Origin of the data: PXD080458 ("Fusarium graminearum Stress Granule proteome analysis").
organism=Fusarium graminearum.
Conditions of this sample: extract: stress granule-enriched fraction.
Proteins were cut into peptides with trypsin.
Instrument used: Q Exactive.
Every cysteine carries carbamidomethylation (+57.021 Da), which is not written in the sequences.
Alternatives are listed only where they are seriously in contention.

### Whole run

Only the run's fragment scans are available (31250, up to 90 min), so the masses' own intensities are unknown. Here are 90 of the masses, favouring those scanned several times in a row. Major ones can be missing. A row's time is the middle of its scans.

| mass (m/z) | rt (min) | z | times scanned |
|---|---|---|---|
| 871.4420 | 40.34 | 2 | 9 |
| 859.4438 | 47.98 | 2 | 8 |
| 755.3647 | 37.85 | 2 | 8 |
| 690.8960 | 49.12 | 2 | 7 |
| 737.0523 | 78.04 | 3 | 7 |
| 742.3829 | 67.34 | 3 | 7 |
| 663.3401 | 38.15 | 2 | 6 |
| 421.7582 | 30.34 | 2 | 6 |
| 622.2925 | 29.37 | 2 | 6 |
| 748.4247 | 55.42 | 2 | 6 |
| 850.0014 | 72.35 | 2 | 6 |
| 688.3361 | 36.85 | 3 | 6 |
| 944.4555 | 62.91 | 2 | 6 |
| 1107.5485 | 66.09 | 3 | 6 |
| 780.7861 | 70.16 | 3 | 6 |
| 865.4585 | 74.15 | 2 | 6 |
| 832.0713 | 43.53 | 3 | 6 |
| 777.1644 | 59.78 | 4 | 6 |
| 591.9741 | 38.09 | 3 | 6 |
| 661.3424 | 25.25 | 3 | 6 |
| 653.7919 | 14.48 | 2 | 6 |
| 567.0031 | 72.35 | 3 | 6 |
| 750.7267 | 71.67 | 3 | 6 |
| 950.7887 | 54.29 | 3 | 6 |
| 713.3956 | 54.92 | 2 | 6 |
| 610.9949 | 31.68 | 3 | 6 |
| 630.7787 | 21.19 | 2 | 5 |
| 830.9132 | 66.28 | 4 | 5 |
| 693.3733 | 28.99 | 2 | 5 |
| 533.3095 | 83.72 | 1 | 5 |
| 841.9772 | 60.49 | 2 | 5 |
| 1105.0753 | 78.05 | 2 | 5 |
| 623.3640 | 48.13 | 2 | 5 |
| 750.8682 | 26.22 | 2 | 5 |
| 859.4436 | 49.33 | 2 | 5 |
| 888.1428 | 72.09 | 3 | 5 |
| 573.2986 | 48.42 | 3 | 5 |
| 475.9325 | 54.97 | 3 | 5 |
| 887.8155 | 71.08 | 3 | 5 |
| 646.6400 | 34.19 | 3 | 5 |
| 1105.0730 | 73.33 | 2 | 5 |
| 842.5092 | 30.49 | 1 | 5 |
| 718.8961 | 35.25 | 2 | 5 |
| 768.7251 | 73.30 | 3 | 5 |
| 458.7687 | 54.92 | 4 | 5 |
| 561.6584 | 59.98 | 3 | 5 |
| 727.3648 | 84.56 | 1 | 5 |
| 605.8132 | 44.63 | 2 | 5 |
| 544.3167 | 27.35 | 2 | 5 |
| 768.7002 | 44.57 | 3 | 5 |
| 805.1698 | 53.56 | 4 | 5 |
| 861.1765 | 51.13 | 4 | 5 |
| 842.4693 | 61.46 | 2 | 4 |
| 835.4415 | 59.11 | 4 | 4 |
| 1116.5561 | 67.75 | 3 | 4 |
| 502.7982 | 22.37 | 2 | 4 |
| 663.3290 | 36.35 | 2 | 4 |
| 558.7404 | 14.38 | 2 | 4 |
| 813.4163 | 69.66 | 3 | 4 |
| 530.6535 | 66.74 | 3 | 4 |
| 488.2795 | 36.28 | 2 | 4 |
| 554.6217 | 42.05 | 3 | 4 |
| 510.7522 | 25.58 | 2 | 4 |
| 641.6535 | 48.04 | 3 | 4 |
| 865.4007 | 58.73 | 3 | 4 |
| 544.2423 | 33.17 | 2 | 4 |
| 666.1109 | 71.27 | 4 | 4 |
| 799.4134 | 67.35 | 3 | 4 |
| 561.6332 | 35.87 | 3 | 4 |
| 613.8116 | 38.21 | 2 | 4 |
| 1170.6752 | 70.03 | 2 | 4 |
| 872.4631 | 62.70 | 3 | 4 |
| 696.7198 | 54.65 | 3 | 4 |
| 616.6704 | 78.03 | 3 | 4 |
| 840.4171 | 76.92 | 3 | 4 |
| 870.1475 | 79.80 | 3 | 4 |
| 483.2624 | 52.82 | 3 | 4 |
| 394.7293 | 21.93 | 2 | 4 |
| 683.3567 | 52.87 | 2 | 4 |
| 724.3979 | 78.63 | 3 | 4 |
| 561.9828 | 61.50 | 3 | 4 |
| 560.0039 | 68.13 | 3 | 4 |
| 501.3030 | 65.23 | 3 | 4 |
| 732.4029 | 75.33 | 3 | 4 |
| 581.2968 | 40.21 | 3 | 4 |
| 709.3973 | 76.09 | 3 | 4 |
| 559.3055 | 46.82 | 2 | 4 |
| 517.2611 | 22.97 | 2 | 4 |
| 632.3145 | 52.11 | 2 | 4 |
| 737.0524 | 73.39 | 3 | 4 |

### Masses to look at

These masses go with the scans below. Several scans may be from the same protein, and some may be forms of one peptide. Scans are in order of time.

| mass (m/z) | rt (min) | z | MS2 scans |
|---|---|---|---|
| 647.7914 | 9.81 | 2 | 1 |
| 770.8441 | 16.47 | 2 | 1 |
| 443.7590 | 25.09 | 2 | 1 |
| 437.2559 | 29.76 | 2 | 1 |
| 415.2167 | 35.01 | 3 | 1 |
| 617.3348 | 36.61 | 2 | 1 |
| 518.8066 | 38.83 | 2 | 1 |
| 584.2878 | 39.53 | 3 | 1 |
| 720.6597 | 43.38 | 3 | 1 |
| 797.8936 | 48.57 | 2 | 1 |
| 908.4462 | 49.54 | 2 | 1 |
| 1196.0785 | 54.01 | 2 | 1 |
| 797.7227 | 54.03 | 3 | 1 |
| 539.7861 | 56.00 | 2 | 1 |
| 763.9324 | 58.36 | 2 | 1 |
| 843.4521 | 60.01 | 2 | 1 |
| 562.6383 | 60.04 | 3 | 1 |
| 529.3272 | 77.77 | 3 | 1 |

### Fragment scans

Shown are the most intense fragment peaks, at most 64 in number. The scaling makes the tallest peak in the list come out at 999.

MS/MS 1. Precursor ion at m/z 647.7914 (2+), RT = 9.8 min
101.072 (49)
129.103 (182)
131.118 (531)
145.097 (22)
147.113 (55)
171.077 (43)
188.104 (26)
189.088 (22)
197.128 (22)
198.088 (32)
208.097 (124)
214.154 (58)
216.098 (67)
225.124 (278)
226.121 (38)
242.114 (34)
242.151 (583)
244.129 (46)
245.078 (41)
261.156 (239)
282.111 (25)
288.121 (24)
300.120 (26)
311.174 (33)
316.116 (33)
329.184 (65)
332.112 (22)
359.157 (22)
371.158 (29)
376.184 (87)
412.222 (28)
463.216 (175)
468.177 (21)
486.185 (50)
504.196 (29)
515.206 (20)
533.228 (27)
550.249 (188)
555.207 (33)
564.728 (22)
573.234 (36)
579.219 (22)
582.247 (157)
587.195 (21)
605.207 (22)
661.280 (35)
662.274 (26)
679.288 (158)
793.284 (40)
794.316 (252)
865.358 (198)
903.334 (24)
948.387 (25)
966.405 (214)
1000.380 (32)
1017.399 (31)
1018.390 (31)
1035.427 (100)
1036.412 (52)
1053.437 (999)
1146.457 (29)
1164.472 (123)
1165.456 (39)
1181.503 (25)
Ions assigned: imm Q at 101.072, y1-H2O at 129.103, y1 at 147.113, internal-ST-H2O at 171.077, internal-QS-CO at 188.104, internal-ST at 189.088, internal-QS-H2O at 198.088, a2 at 214.154, internal-QS at 216.098, b2-NH3 at 225.124, b2 at 242.151, y2-NH3 at 244.129, internal-DE at 245.078, y2 at 261.156, internal-TAD at 288.121, b3-H2O at 311.174, internal-ADE at 316.116, b3 at 329.184, internal-DES at 332.112, y3-NH3 at 359.157, y3 at 376.184, b4-H2O at 412.222, y4 at 463.216, y5 at 550.249, y11-H2O 2+ at 582.247, y6-H2O at 661.280, y6 at 679.288, y7 at 794.316, y8 at 865.358, y9-H2O at 948.387, y9 at 966.405, b10-NH3 at 1017.399, y10-H2O at 1035.427, y10-NH3 at 1036.412, y10 at 1053.437, y11-NH3 at 1164.472, y11 at 1181.503
Matches:
* IQSTADESSDNK (99%)
From: Uncharacterized protein (MDCFG202_LOCUS63512, A0A8H3KLA3, Gibberella zeae)

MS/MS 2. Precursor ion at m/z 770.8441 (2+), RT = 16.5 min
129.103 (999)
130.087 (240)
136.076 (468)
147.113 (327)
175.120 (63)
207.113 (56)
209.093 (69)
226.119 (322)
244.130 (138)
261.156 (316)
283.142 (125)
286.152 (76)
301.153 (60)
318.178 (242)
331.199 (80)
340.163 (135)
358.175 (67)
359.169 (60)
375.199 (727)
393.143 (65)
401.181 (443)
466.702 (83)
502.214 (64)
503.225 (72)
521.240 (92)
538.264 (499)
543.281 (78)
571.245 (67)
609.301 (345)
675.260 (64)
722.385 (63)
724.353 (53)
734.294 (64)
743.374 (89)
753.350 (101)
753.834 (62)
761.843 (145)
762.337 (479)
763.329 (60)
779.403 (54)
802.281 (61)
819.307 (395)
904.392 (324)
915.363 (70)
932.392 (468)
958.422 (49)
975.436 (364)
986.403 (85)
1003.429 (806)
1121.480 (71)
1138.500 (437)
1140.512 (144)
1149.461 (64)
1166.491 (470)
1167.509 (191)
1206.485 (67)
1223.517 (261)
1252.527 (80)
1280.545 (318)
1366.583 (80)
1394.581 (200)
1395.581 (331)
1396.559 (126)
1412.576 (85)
Ions assigned: y1-H2O at 129.103, y1-NH3 at 130.087, imm Y at 136.076, y1 at 147.113, y2-NH3 at 244.130, y2 at 261.156, b2 at 286.152, y3-NH3 at 301.153, y3 at 318.178, y4-NH3 at 358.175, y4 at 375.199, b3 at 401.181, b8 2+ at 466.702, b9 2+ at 502.214, y5-NH3 at 521.240, y5 at 538.264, y6 at 609.301, b5 at 675.260, y7 at 722.385, p-H2O 2+ at 761.843, p-NH3 2+ at 762.337, y8 at 779.403, b7-NH3 at 802.281, b7 at 819.307, a8 at 904.392, b8-NH3 at 915.363, b8 at 932.392, a9 at 975.436, b9-NH3 at 986.403, b9 at 1003.429, a10 at 1138.500, y11 at 1140.512, b10-NH3 at 1149.461, b10 at 1166.491, b11-NH3 at 1206.485, b11 at 1223.517, b12 at 1280.545, y13-H2O at 1366.583, b13 at 1394.581, b13 M+1 at 1395.581
Matches:
* REDCNSGLAYGGNK (99%)
From: Tryptophan synthase beta chain-like PALP domain-containing protein (FUG_LOCUS89292, A0A4U9ET76, Gibberella zeae)

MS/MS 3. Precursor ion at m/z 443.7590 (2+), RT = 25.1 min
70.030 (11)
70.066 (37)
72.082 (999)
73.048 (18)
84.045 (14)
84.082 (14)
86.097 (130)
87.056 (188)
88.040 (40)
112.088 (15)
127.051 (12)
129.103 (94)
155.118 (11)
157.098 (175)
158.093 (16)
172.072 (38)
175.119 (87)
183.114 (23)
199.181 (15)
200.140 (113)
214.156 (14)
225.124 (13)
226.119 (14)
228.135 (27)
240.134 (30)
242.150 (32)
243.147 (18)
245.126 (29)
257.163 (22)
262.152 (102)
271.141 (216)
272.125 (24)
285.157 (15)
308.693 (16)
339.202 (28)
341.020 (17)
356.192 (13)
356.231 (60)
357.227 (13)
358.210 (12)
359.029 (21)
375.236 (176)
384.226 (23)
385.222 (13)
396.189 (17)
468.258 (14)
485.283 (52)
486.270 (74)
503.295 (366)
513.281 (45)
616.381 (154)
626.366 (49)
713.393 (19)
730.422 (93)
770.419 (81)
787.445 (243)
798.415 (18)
Ions assigned: imm V at 72.082, imm Q-NH3 at 84.045, imm L/I at 86.097, imm N at 87.056, imm R-NH3 at 112.088, a2 at 129.103, b2 at 157.098, y1-NH3 at 158.093, internal-GN at 172.072, y1 at 175.119, internal-NI-CO at 200.140, internal-IQ-CO at 214.156, internal-NI at 228.135, internal-IQ at 242.150, a3 at 243.147, y2-NH3 at 245.126, y2 at 262.152, b3 at 271.141, internal-GNI at 285.157, y5 2+ at 308.693, internal-NIQ at 356.192, a4 at 356.231, y3-H2O at 357.227, y3-NH3 at 358.210, y3 at 375.236, b4 at 384.226, y7-H2O 2+ at 385.222, y4-H2O at 485.283, y4-NH3 at 486.270, y4 at 503.295, y5 at 616.381, y6-NH3 at 713.393, y6 at 730.422, y7-NH3 at 770.419, y7 at 787.445
Matches:
* VGNIQLSR (99%)
From: Tryptophan synthase beta chain-like PALP domain-containing protein (FUG_LOCUS89292, A0A4U9ET76, Gibberella zeae)

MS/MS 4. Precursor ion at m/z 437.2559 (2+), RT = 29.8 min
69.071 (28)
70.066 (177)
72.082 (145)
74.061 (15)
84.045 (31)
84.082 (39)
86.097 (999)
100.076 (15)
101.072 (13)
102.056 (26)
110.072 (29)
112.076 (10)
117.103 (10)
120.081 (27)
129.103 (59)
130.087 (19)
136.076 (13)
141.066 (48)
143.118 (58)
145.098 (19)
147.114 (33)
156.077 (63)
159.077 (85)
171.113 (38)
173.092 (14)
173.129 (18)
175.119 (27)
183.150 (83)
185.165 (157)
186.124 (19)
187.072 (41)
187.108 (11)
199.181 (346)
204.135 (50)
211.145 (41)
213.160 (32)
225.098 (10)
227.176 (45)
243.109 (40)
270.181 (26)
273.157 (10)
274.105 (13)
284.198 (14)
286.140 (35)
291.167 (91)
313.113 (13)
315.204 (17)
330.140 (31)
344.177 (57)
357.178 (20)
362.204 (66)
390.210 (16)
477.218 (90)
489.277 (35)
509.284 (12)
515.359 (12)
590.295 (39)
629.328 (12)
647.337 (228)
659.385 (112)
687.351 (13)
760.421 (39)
Ions assigned: imm K-NH3 at 84.082, imm L/I at 86.097, y1-H2O at 129.103, y1-NH3 at 130.087, internal-AS-H2O at 141.066, internal-IG-CO at 143.118, y1 at 147.114, internal-AS at 159.077, internal-IG at 171.113, y4-NH3 2+ at 173.092, y2-H2O at 186.124, internal-DA at 187.072, y2-NH3 at 187.108, a2 at 199.181, y2 at 204.135, b2 at 227.176, y3-H2O at 273.157, internal-DAS at 274.105, b3 at 284.198, internal-GID at 286.140, y3 at 291.167, internal-GIDA at 357.178, y4 at 362.204, y7-H2O at 629.328, y7 at 647.337, y8 at 760.421
Matches:
* IIGIDASGK (99%)
From: Tryptophan synthase beta chain-like PALP domain-containing protein (FUG_LOCUS89292, A0A4U9ET76, Gibberella zeae)

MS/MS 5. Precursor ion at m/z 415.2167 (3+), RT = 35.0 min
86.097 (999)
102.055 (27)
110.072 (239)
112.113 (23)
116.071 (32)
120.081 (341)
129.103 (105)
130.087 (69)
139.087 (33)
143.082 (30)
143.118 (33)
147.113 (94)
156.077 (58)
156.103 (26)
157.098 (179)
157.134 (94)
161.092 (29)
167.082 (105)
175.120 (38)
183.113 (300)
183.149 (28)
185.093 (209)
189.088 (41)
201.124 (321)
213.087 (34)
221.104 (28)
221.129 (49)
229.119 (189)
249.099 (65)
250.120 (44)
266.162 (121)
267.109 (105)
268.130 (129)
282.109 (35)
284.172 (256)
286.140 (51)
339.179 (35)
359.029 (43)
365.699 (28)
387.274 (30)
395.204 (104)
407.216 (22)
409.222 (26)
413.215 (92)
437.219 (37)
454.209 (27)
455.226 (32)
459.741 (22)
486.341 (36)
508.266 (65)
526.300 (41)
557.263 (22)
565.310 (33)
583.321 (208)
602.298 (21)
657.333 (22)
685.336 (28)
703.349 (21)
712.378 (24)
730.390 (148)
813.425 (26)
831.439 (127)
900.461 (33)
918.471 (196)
Ions assigned: imm L/I at 86.097, imm E at 102.055, imm H at 110.072, imm F at 120.081, y1-H2O at 129.103, y1-NH3 at 130.087, y1 at 147.113, internal-PS-CO at 157.098, internal-ST-CO at 161.092, internal-PS-H2O at 167.082, internal-PS at 185.093, internal-ST at 189.088, a2 at 201.124, internal-DP at 213.087, b2 at 229.119, internal-EH-H2O at 249.099, y2-H2O at 266.162, internal-EH at 267.109, internal-PST-H2O at 268.130, y2 at 284.172, internal-PST at 286.140, y9 3+ at 339.179, y6 2+ at 365.699, y3-H2O at 395.204, y7-H2O 2+ at 407.216, y3 at 413.215, internal-GIEH at 437.219, y8 2+ at 459.741, y9 2+ at 508.266, y4 at 526.300, y10-NH3 2+ at 557.263, y5-H2O at 565.310, y5 at 583.321, y6-H2O at 712.378, y6 at 730.390, y8-H2O at 900.461, y8 at 918.471
Matches:
* LDPSTFGIEHK (99%)
From: Tryptophan synthase beta chain-like PALP domain-containing protein (FUG_LOCUS89292, A0A4U9ET76, Gibberella zeae)

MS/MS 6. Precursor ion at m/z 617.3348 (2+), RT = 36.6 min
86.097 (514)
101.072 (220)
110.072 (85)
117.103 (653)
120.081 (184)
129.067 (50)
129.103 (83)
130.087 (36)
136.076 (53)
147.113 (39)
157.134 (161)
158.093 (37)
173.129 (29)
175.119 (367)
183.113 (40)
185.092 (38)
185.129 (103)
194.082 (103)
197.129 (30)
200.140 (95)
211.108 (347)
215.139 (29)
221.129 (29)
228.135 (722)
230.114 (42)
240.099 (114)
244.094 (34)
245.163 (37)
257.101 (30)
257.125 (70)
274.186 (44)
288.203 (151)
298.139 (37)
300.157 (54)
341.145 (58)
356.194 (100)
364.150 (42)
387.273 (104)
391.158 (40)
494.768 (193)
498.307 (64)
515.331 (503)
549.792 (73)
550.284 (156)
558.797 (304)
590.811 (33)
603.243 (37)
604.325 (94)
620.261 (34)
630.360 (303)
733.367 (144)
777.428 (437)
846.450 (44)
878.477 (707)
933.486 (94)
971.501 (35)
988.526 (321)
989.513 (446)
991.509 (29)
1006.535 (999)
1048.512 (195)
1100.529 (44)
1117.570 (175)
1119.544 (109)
Ions assigned: imm L/I at 86.097, imm Q at 101.072, imm F at 120.081, y1-NH3 at 158.093, y1 at 175.119, a2 at 200.140, b2-NH3 at 211.108, b2 at 228.135, internal-QT at 230.114, internal-DQ at 244.094, internal-QQ at 257.125, y2 at 288.203, b3 at 356.194, internal-TFD at 364.150, y3 at 387.273, y8-H2O 2+ at 494.768, y4-NH3 at 498.307, y4 at 515.331, y9-H2O 2+ at 558.797, y5 at 630.360, y6 at 777.428, y7 at 878.477, y8-H2O at 988.526, y8-NH3 at 989.513, y8 at 1006.535, y9-NH3 at 1117.570
Matches:
* VQQTFDQVLR (99%)
From: Tryptophan synthase beta chain-like PALP domain-containing protein (FUG_LOCUS89292, A0A4U9ET76, Gibberella zeae)

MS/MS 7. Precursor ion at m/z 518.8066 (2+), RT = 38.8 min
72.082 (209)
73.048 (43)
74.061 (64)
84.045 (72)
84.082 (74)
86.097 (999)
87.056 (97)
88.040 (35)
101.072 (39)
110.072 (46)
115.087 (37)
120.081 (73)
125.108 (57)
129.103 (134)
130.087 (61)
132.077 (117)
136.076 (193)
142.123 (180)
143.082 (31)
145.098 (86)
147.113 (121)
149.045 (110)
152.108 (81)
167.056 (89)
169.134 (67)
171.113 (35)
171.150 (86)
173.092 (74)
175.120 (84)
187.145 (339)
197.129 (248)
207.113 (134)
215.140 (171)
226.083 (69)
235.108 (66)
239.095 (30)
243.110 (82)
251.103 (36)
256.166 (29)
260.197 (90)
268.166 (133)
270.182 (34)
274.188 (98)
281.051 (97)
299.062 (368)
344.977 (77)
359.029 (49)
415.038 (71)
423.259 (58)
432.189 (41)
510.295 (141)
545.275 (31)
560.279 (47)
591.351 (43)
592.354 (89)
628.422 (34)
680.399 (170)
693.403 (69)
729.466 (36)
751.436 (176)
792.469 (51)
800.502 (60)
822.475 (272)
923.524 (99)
Ions assigned: imm T at 74.061, imm K-NH3 at 84.082, imm L/I at 86.097, internal-AA-CO at 115.087, y1-H2O at 129.103, y1-NH3 at 130.087, imm Y at 136.076, internal-AA at 143.082, internal-TA-CO at 145.098, y1 at 147.113, internal-GI at 171.113, internal-TA at 173.092, a2 at 187.145, b2-H2O at 197.129, b2 at 215.140, internal-SY at 251.103, y2 at 260.197, b3-H2O at 268.166, y3 at 423.259, y4 at 510.295, y6 at 680.399, y7 at 751.436, y8 at 822.475, y9 at 923.524
Matches:
* LTAAGISYLK (99%)
From: Protein YOP1 (FUG_LOCUS840, A0A2H3FYG7, Gibberella zeae)

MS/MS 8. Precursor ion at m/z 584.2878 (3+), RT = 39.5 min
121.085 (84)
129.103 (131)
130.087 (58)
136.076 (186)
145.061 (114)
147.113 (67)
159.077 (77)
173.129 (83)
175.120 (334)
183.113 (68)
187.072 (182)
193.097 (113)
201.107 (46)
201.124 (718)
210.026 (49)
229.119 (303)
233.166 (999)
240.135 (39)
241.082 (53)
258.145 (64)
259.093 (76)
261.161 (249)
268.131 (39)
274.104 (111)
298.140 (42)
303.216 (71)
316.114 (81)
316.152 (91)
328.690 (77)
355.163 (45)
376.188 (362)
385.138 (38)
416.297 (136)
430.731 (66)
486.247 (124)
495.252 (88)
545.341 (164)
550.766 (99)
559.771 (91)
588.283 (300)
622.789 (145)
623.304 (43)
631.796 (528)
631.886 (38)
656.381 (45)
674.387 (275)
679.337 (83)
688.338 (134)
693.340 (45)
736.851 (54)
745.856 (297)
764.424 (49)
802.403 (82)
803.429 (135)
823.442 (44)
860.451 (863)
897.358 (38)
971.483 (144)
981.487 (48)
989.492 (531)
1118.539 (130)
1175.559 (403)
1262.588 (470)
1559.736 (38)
Ions assigned: internal-SG at 145.061, internal-GE-CO at 159.077, internal-LS-CO at 173.129, y1 at 175.120, internal-LS-H2O at 183.113, internal-GE at 187.072, internal-LS at 201.124, internal-LD at 229.119, a2 at 233.166, internal-LSG-H2O at 240.135, internal-EE-H2O at 241.082, internal-LSG at 258.145, internal-EE at 259.093, b2 at 261.161, internal-SGE at 274.104, internal-DLS-H2O at 298.140, y2 at 303.216, internal-GEE at 316.114, internal-DLS at 316.152, y5-H2O 2+ at 328.690, b3 at 376.188, y3 at 416.297, y7 2+ at 430.731, y8-H2O 2+ at 486.247, y8 2+ at 495.252, y4 at 545.341, y9-H2O 2+ at 550.766, y9 2+ at 559.771, y10 2+ at 588.283, y11-H2O 2+ at 622.789, y11 2+ at 631.796, y5-H2O at 656.381, y5 at 674.387, y12-H2O 2+ at 679.337, y12 2+ at 688.338, y13-H2O 2+ at 736.851, y13 2+ at 745.856, y14 2+ at 802.403, y6 at 803.429, y7 at 860.451, y8-H2O at 971.483, y8 at 989.492, y9 at 1118.539, y10 at 1175.559, y11 at 1262.588
Matches:
* FLDLSGEEGEEELKR (99%)
From: Uncharacterized protein (MDCFG202_LOCUS63512, A0A8H3KLA3, Gibberella zeae)

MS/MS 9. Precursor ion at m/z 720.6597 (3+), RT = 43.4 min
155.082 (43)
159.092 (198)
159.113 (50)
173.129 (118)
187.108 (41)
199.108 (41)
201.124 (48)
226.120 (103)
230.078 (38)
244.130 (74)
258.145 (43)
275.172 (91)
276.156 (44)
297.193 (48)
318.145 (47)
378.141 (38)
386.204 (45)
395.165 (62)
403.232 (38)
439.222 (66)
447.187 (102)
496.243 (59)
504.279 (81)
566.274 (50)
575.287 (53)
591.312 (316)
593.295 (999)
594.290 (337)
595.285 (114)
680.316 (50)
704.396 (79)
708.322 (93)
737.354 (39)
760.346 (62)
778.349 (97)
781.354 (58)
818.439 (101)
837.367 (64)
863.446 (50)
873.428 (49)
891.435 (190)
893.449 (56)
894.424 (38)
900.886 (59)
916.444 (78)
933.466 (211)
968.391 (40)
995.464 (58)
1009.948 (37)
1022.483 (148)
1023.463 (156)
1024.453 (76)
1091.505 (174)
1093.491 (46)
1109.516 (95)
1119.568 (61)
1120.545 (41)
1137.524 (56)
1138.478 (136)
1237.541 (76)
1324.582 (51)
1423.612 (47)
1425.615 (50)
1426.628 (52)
Ions assigned: imm W at 159.092, b3-H2O at 226.120, b3 at 244.130, y2-H2O at 258.145, y2 at 276.156, internal-PGY at 318.145, y3 at 439.222, internal-PGYE at 447.187, y4 at 496.243, y5-H2O at 575.287, y5 at 593.295, y6 at 708.322, b7 at 737.354, y7 at 837.367, y14-NH3 2+ at 900.886, b10 at 1137.524, y9 at 1138.478, y10 at 1237.541, y11 at 1423.612
Matches:
* AATVQEHWVDWEDPGYEK (99%)
From: Tryptophan synthase beta chain-like PALP domain-containing protein (FUG_LOCUS89292, A0A4U9ET76, Gibberella zeae)
Probable second peptide in the scan: EPFTHPSLMSVDNLSTQGAK, charge 3, m/z 720.35; its peaks: y3 at 275.172, y4 at 403.232, y5 at 504.279, y6 at 591.312, y7 at 704.396, y8 at 818.439, y9 at 933.466, y11 at 1119.568

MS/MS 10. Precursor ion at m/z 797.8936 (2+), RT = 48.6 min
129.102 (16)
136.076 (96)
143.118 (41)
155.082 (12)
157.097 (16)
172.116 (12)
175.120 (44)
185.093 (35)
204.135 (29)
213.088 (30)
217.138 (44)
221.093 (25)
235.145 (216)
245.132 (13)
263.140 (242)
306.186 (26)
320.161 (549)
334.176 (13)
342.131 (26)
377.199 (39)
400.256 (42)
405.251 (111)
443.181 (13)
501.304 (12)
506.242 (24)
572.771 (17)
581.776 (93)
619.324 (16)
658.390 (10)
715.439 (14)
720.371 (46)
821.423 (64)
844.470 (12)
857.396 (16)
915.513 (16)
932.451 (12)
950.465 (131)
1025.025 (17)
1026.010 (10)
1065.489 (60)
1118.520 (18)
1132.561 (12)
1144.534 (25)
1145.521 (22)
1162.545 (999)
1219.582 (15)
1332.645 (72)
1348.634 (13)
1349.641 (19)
Ions assigned: imm Y at 136.076, y1 at 175.120, internal-PD-CO at 185.093, internal-PD at 213.088, internal-YG at 221.093, a2 at 235.145, b2-H2O at 245.132, b2 at 263.140, b3 at 320.161, internal-YGI at 334.176, internal-PDE at 342.131, y3 at 377.199, internal-PDET at 443.181, y4 at 506.242, y10-H2O 2+ at 572.771, y10 2+ at 581.776, y5 at 619.324, y6 at 720.371, y7 at 821.423, b8-H2O at 857.396, y8-H2O at 932.451, y8 at 950.465, y9 at 1065.489, y10-H2O at 1144.534, y10-NH3 at 1145.521, y10 at 1162.545, y12 at 1332.645
Matches:
* VYGIPDETTLEAMR (99%)
From: Tryptophan synthase beta chain-like PALP domain-containing protein (FUG_LOCUS89292, A0A4U9ET76, Gibberella zeae)

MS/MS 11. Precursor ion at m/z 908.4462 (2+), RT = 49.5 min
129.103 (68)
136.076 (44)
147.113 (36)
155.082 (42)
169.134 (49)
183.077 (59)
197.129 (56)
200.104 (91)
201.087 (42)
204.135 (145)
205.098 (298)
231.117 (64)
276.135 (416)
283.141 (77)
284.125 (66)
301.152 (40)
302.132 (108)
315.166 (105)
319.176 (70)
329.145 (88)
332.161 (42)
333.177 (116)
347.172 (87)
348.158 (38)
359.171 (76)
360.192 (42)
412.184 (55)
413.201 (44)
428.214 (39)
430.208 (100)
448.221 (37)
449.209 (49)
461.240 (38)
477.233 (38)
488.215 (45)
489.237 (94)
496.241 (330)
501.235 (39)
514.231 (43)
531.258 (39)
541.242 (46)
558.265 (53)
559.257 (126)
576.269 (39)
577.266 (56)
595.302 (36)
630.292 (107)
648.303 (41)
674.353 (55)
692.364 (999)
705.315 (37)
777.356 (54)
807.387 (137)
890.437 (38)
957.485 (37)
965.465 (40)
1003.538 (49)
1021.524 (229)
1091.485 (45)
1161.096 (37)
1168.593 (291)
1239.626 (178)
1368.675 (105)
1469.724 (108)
Ions assigned: y1-H2O at 129.103, imm Y at 136.076, y1 at 147.113, internal-PV-CO at 169.134, internal-EA-H2O at 183.077, internal-PV at 197.129, internal-GAA at 200.104, internal-EA at 201.087, y2 at 204.135, b2 at 205.098, b3 at 276.135, internal-GAAT at 301.152, y3-H2O at 315.166, a4 at 319.176, y3 at 333.177, b4 at 347.172, internal-EAF at 348.158, internal-PVY at 360.192, internal-TDPV at 413.201, b5-H2O at 430.208, b5 at 448.221, internal-EAFI at 461.240, internal-FITD at 477.233, internal-PVYE at 489.237, y4 at 496.241, b6-H2O at 559.257, b6 at 577.266, b7-H2O at 630.292, b7 at 648.303, y6-H2O at 674.353, y6 at 692.364, b8-H2O at 777.356, y7 at 807.387, b9-H2O at 890.437, y9 at 1021.524, y10 at 1168.593, y11 at 1239.626, y12 at 1368.675, y13 at 1469.724
Matches:
* FGAATEAFITDPVYEGK (99%)
From: Tryptophan synthase beta chain-like PALP domain-containing protein (FUG_LOCUS89292, A0A4U9ET76, Gibberella zeae)

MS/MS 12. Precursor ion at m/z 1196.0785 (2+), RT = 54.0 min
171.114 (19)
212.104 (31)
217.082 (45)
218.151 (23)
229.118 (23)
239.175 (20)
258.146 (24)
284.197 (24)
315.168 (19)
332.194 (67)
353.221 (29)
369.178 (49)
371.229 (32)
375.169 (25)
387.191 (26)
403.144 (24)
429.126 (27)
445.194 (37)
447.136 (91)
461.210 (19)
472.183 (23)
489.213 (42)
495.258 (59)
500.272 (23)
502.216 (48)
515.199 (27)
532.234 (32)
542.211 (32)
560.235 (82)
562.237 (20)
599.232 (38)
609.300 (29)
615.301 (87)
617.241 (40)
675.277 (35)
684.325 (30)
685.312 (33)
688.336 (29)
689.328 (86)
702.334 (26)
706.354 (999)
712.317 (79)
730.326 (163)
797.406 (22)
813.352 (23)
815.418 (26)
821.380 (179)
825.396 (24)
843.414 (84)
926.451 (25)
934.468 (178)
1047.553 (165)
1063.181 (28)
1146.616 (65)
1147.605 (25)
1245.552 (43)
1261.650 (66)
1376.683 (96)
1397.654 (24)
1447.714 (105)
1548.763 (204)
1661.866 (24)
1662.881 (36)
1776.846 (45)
Ions assigned: b2 at 171.114, internal-PN at 212.104, internal-SE at 217.082, y2 at 218.151, internal-DI at 229.118, internal-GLS at 258.146, b3 at 284.197, y3-NH3 at 315.168, y3 at 332.194, b4-H2O at 353.221, b4 at 371.229, internal-PNY at 375.169, internal-GLSE at 387.191, internal-TADD at 403.144, internal-LSED at 445.194, internal-SEDD at 447.136, internal-PNYN at 489.213, y4 at 495.258, b5 at 500.272, y5 at 609.300, b6 at 615.301, y6-NH3 at 689.328, a7 at 702.334, y6 at 706.354, b7-H2O at 712.317, b7 at 730.326, a8 at 815.418, y7 at 821.380, b8-H2O at 825.396, b8 at 843.414, b9-H2O at 926.451, y8 at 934.468, y9 at 1047.553, y10 at 1146.616, b12 at 1245.552, y11 at 1261.650, y12 at 1376.683, y13 at 1447.714, y14 at 1548.763
Matches:
* IGLSEDDITADDVILDPNYNAK (99%)
From: Tryptophan synthase beta chain-like PALP domain-containing protein (FUG_LOCUS89292, A0A4U9ET76, Gibberella zeae)

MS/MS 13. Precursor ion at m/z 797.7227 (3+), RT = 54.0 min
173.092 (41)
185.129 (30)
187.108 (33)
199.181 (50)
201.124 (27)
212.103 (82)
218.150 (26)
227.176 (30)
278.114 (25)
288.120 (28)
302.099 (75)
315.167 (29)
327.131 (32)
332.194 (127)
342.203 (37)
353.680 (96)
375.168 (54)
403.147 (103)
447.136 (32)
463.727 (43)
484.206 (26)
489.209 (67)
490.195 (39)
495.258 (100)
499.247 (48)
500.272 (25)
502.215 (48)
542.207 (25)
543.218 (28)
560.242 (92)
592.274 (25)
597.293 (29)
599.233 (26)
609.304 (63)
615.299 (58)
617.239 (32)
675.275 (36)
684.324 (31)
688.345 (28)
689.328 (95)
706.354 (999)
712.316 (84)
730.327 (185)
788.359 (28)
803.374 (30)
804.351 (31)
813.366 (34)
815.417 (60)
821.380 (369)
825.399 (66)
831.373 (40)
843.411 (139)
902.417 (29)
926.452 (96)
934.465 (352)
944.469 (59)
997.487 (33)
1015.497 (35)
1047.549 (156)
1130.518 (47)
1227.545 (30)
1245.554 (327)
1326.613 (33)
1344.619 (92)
The same neutral mass as scan 12, at another charge and at about the same time. The peaks in common include that scan's y2, y3, y4, y5, y6, y7, y8 and y9.
Ions assigned: internal-TA at 173.092, internal-IL-CO at 199.181, y2-NH3 at 201.124, internal-PN at 212.103, y2 at 218.150, internal-IL at 227.176, internal-NY at 278.114, internal-TAD at 288.120, internal-ADD at 302.099, y3-NH3 at 315.167, internal-DPN at 327.131, y3 at 332.194, internal-ILD at 342.203, y6 2+ at 353.680, internal-PNY at 375.168, internal-TADD at 403.147, internal-SEDD at 447.136, internal-PNYN at 489.209, internal-DPNY at 490.195, y4 at 495.258, b5 at 500.272, y5-NH3 at 592.274, b6-H2O at 597.293, y5 at 609.304, b6 at 615.299, y6-NH3 at 689.328, y6 at 706.354, b7-H2O at 712.316, b7 at 730.327, y7-H2O at 803.374, y7-NH3 at 804.351, a8 at 815.417, y7 at 821.380, b8-H2O at 825.399, b8 at 843.411, b9-H2O at 926.452, y8 at 934.465, b10-H2O at 997.487, b10 at 1015.497, y9 at 1047.549, b11 at 1130.518, b12-H2O at 1227.545, b12 at 1245.554, b13-H2O at 1326.613, b13 at 1344.619
Matches:
* IGLSEDDITADDVILDPNYNAK (99%)
From: Tryptophan synthase beta chain-like PALP domain-containing protein (FUG_LOCUS89292, A0A4U9ET76, Gibberella zeae)

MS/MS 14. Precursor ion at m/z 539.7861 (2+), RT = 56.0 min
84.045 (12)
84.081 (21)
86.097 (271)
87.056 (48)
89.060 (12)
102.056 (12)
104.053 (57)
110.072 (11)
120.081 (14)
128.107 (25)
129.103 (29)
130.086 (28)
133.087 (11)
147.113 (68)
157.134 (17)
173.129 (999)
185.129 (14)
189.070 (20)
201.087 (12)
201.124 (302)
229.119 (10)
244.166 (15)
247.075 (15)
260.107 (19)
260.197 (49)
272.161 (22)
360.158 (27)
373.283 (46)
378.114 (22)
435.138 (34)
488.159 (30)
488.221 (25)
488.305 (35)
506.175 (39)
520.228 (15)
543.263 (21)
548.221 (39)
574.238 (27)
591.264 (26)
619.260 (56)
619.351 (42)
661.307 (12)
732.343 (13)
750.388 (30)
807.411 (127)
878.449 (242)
Ions assigned: imm K-NH3 at 84.081, imm L/I at 86.097, imm M at 104.053, y1-H2O at 129.103, y1-NH3 at 130.086, y1 at 147.113, internal-LA-CO at 157.134, a2 at 173.129, internal-LA at 185.129, internal-GM at 189.070, b2 at 201.124, internal-DL at 229.119, a3 at 244.166, internal-MD at 247.075, internal-AGM at 260.107, y2 at 260.197, b3 at 272.161, internal-MDL at 360.158, y3 at 373.283, internal-MMD at 378.114, internal-GMMD at 435.138, y4 at 488.305, b6 at 591.264, y5 at 619.351, y6 at 750.388, y7 at 807.411, y8 at 878.449
Matches:
* SLAGMMDLIK (99%)
From: Tryptophan synthase beta chain-like PALP domain-containing protein (FUG_LOCUS89292, A0A4U9ET76, Gibberella zeae)

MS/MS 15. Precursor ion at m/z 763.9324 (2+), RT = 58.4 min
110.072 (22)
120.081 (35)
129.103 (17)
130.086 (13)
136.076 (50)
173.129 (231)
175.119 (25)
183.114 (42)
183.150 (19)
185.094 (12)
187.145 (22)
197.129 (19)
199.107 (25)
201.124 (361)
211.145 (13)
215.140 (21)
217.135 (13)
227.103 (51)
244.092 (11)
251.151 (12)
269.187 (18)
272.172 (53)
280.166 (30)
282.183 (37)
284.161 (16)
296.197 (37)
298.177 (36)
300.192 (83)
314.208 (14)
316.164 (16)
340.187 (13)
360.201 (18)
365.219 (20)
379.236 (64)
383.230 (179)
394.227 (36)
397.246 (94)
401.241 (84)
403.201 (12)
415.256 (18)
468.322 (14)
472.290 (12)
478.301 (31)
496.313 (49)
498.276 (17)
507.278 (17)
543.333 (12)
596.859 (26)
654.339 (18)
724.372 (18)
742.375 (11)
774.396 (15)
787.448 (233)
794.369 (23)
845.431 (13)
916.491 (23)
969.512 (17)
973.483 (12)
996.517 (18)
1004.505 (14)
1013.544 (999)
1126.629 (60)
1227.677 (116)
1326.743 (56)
Ions assigned: imm F at 120.081, a2 at 173.129, y1 at 175.119, b2-H2O at 183.114, internal-LP-CO at 183.150, internal-TL-CO at 187.145, internal-TL-H2O at 197.129, internal-PE-CO at 199.107, b2 at 201.124, internal-LP at 211.145, internal-TL at 215.140, internal-PE at 227.103, y2 at 272.172, internal-SIP-H2O at 280.166, b3-H2O at 282.183, internal-VTL-H2O at 296.197, internal-SIP at 298.177, b3 at 300.192, internal-VTL at 314.208, internal-PFA at 316.164, internal-LPE at 340.187, b4-H2O at 383.230, y7 2+ at 394.227, b4 at 401.241, internal-PFAS at 403.201, y4 at 472.290, b5-H2O at 496.313, y9-H2O 2+ at 498.276, y9 2+ at 507.278, y7 at 787.448, y8 at 916.491, y9-NH3 at 996.517, y9 at 1013.544, y10 at 1126.629, y11 at 1227.677, y12 at 1326.743
Matches:
* TVVTLPEPFASIPR (99%)
From: Tryptophan synthase beta chain-like PALP domain-containing protein (FUG_LOCUS89292, A0A4U9ET76, Gibberella zeae)

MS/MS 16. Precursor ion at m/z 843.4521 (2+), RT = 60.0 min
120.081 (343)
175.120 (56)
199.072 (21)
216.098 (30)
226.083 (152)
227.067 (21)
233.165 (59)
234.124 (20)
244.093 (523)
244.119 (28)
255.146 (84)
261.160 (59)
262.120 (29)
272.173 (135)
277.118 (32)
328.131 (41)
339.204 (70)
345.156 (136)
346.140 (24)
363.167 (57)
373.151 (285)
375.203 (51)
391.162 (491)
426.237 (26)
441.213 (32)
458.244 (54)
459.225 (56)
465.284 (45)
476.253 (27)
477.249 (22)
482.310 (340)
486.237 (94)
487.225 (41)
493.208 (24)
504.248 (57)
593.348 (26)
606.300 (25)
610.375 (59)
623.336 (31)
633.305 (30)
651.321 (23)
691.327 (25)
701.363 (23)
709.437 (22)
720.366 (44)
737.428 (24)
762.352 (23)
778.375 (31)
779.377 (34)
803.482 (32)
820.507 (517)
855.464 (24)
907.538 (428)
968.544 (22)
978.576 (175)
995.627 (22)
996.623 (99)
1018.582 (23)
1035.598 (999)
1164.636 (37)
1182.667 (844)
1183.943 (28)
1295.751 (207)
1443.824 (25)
Ions assigned: imm F at 120.081, y1 at 175.120, a2 at 216.098, b2-H2O at 226.083, b2-NH3 at 227.067, internal-FL-CO at 233.165, internal-NF-CO at 234.124, b2 at 244.093, y2-NH3 at 255.146, internal-FL at 261.160, internal-NF at 262.120, y2 at 272.173, internal-PLQ at 339.204, a3 at 363.167, b3-H2O at 373.151, internal-NFL at 375.203, b3 at 391.162, internal-SPLQ at 426.237, y4-NH3 at 465.284, a4 at 476.253, y4 at 482.310, b4-H2O at 486.237, b4-NH3 at 487.225, b4 at 504.248, y5-NH3 at 593.348, y5 at 610.375, b5-H2O at 633.305, b5 at 651.321, b7-NH3 at 762.352, b7 at 779.377, y7-NH3 at 803.482, y7 at 820.507, y8 at 907.538, y9 at 978.576, y10 at 1035.598, y11 at 1182.667, y12 at 1295.751
Matches:
* ENFLFGASPLQPLPR (99%)
From: Tryptophan synthase beta chain-like PALP domain-containing protein (FUG_LOCUS89292, A0A4U9ET76, Gibberella zeae)

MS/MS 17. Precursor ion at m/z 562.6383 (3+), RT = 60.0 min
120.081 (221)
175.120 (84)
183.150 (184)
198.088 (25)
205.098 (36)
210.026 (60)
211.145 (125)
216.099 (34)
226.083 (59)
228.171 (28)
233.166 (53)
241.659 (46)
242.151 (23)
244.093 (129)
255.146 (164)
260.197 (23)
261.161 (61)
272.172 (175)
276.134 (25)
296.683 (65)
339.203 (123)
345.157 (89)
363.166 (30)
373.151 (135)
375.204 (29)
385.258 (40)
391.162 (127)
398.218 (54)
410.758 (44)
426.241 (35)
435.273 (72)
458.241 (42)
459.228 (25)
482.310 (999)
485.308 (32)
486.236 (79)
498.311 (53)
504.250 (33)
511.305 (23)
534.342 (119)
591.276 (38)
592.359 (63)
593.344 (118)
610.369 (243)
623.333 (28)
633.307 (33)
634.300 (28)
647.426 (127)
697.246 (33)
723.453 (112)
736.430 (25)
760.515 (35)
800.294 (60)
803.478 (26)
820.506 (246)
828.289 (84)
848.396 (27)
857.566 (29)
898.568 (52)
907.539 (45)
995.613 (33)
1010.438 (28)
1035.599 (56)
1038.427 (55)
Same neutral mass as scan 16, in a different charge state and at about the same time. Shared peaks include that scan's b4, y1, y2, y4, y5, y7, y8 and y10.
Ions assigned: imm F at 120.081, y1 at 175.120, internal-PL-CO at 183.150, internal-FG at 205.098, internal-PL at 211.145, a2 at 216.099, b2-H2O at 226.083, internal-FL-CO at 233.166, y4 2+ at 241.659, internal-LQ at 242.151, b2 at 244.093, y2-NH3 at 255.146, internal-FL at 261.161, y2 at 272.172, internal-FGA at 276.134, internal-PLQ at 339.203, a3 at 363.166, b3-H2O at 373.151, internal-NFL at 375.204, y3 at 385.258, b3 at 391.162, y7 2+ at 410.758, y4 at 482.310, b4-H2O at 486.236, b4 at 504.250, y5-NH3 at 593.344, y5 at 610.369, b5-H2O at 633.307, y6 at 723.453, y7-NH3 at 803.478, y7 at 820.506, b8-H2O at 848.396, y8 at 907.539, y10 at 1035.599
Matches:
* ENFLFGASPLQPLPR (99%)
From: Tryptophan synthase beta chain-like PALP domain-containing protein (FUG_LOCUS89292, A0A4U9ET76, Gibberella zeae)

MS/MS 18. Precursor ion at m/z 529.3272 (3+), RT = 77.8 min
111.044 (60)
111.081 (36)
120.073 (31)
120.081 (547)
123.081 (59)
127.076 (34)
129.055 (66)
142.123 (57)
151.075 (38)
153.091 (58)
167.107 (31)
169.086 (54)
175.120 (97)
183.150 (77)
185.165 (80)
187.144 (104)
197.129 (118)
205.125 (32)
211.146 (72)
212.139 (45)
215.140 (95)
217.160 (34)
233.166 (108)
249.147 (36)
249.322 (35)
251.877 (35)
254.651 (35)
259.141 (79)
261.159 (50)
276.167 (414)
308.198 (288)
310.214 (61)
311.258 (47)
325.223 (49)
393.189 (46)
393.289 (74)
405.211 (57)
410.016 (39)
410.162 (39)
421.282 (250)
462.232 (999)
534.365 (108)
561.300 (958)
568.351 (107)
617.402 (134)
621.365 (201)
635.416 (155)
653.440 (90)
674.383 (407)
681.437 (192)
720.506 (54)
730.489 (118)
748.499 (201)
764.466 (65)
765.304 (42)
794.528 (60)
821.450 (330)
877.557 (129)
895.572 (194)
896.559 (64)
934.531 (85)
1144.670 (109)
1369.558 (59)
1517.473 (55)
Ions assigned: -
Matches: none found

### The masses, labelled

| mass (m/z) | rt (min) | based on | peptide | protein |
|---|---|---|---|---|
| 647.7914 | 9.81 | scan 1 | IQSTADESSDNK | Uncharacterized protein (A0A8H3KLA3) |
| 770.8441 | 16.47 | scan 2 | REDCNSGLAYGGNK | Tryptophan synthase beta chain-like PALP domain-containing protein (A0A4U9ET76) |
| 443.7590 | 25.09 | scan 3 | VGNIQLSR | Tryptophan synthase beta chain-like PALP domain-containing protein (A0A4U9ET76) |
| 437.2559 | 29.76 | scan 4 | IIGIDASGK | Tryptophan synthase beta chain-like PALP domain-containing protein (A0A4U9ET76) |
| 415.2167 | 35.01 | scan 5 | LDPSTFGIEHK | Tryptophan synthase beta chain-like PALP domain-containing protein (A0A4U9ET76) |
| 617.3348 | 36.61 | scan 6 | VQQTFDQVLR | Tryptophan synthase beta chain-like PALP domain-containing protein (A0A4U9ET76) |
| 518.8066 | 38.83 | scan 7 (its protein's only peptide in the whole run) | LTAAGISYLK | Protein YOP1 (A0A2H3FYG7) (rests on one peptide) |
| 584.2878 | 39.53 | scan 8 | FLDLSGEEGEEELKR | Uncharacterized protein (A0A8H3KLA3) |
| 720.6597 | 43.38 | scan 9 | AATVQEHWVDWEDPGYEK | Tryptophan synthase beta chain-like PALP domain-containing protein (A0A4U9ET76) |
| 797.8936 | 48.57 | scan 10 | VYGIPDETTLEAMR | Tryptophan synthase beta chain-like PALP domain-containing protein (A0A4U9ET76) |
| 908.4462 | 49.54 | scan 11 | FGAATEAFITDPVYEGK | Tryptophan synthase beta chain-like PALP domain-containing protein (A0A4U9ET76) |
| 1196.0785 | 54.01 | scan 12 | IGLSEDDITADDVILDPNYNAK | Tryptophan synthase beta chain-like PALP domain-containing protein (A0A4U9ET76) |
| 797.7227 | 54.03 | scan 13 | IGLSEDDITADDVILDPNYNAK | Tryptophan synthase beta chain-like PALP domain-containing protein (A0A4U9ET76) |
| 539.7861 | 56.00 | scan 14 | SLAGMMDLIK | Tryptophan synthase beta chain-like PALP domain-containing protein (A0A4U9ET76) |
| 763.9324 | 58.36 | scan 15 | TVVTLPEPFASIPR | Tryptophan synthase beta chain-like PALP domain-containing protein (A0A4U9ET76) |
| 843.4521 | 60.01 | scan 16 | ENFLFGASPLQPLPR | Tryptophan synthase beta chain-like PALP domain-containing protein (A0A4U9ET76) |
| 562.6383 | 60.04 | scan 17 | ENFLFGASPLQPLPR | Tryptophan synthase beta chain-like PALP domain-containing protein (A0A4U9ET76) |
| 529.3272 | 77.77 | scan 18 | unassigned | - |

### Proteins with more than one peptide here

- Scans 1 and 8: 2 peptides of Uncharacterized protein (MDCFG202_LOCUS63512, A0A8H3KLA3, Gibberella zeae). These scans cover residues 138-152 and 357-368 of its 444 residues.
- Scans 2, 3, 4, 5, 6, 9, 10, 11, 12, 13, 14, 15, 16 and 17: 12 peptides of Tryptophan synthase beta chain-like PALP domain-containing protein (FUG_LOCUS89292, A0A4U9ET76, Gibberella zeae). These scans cover residues 2-30, 45-58, 102-127, 135-145, 231-249 and 258-320 of its 594 residues.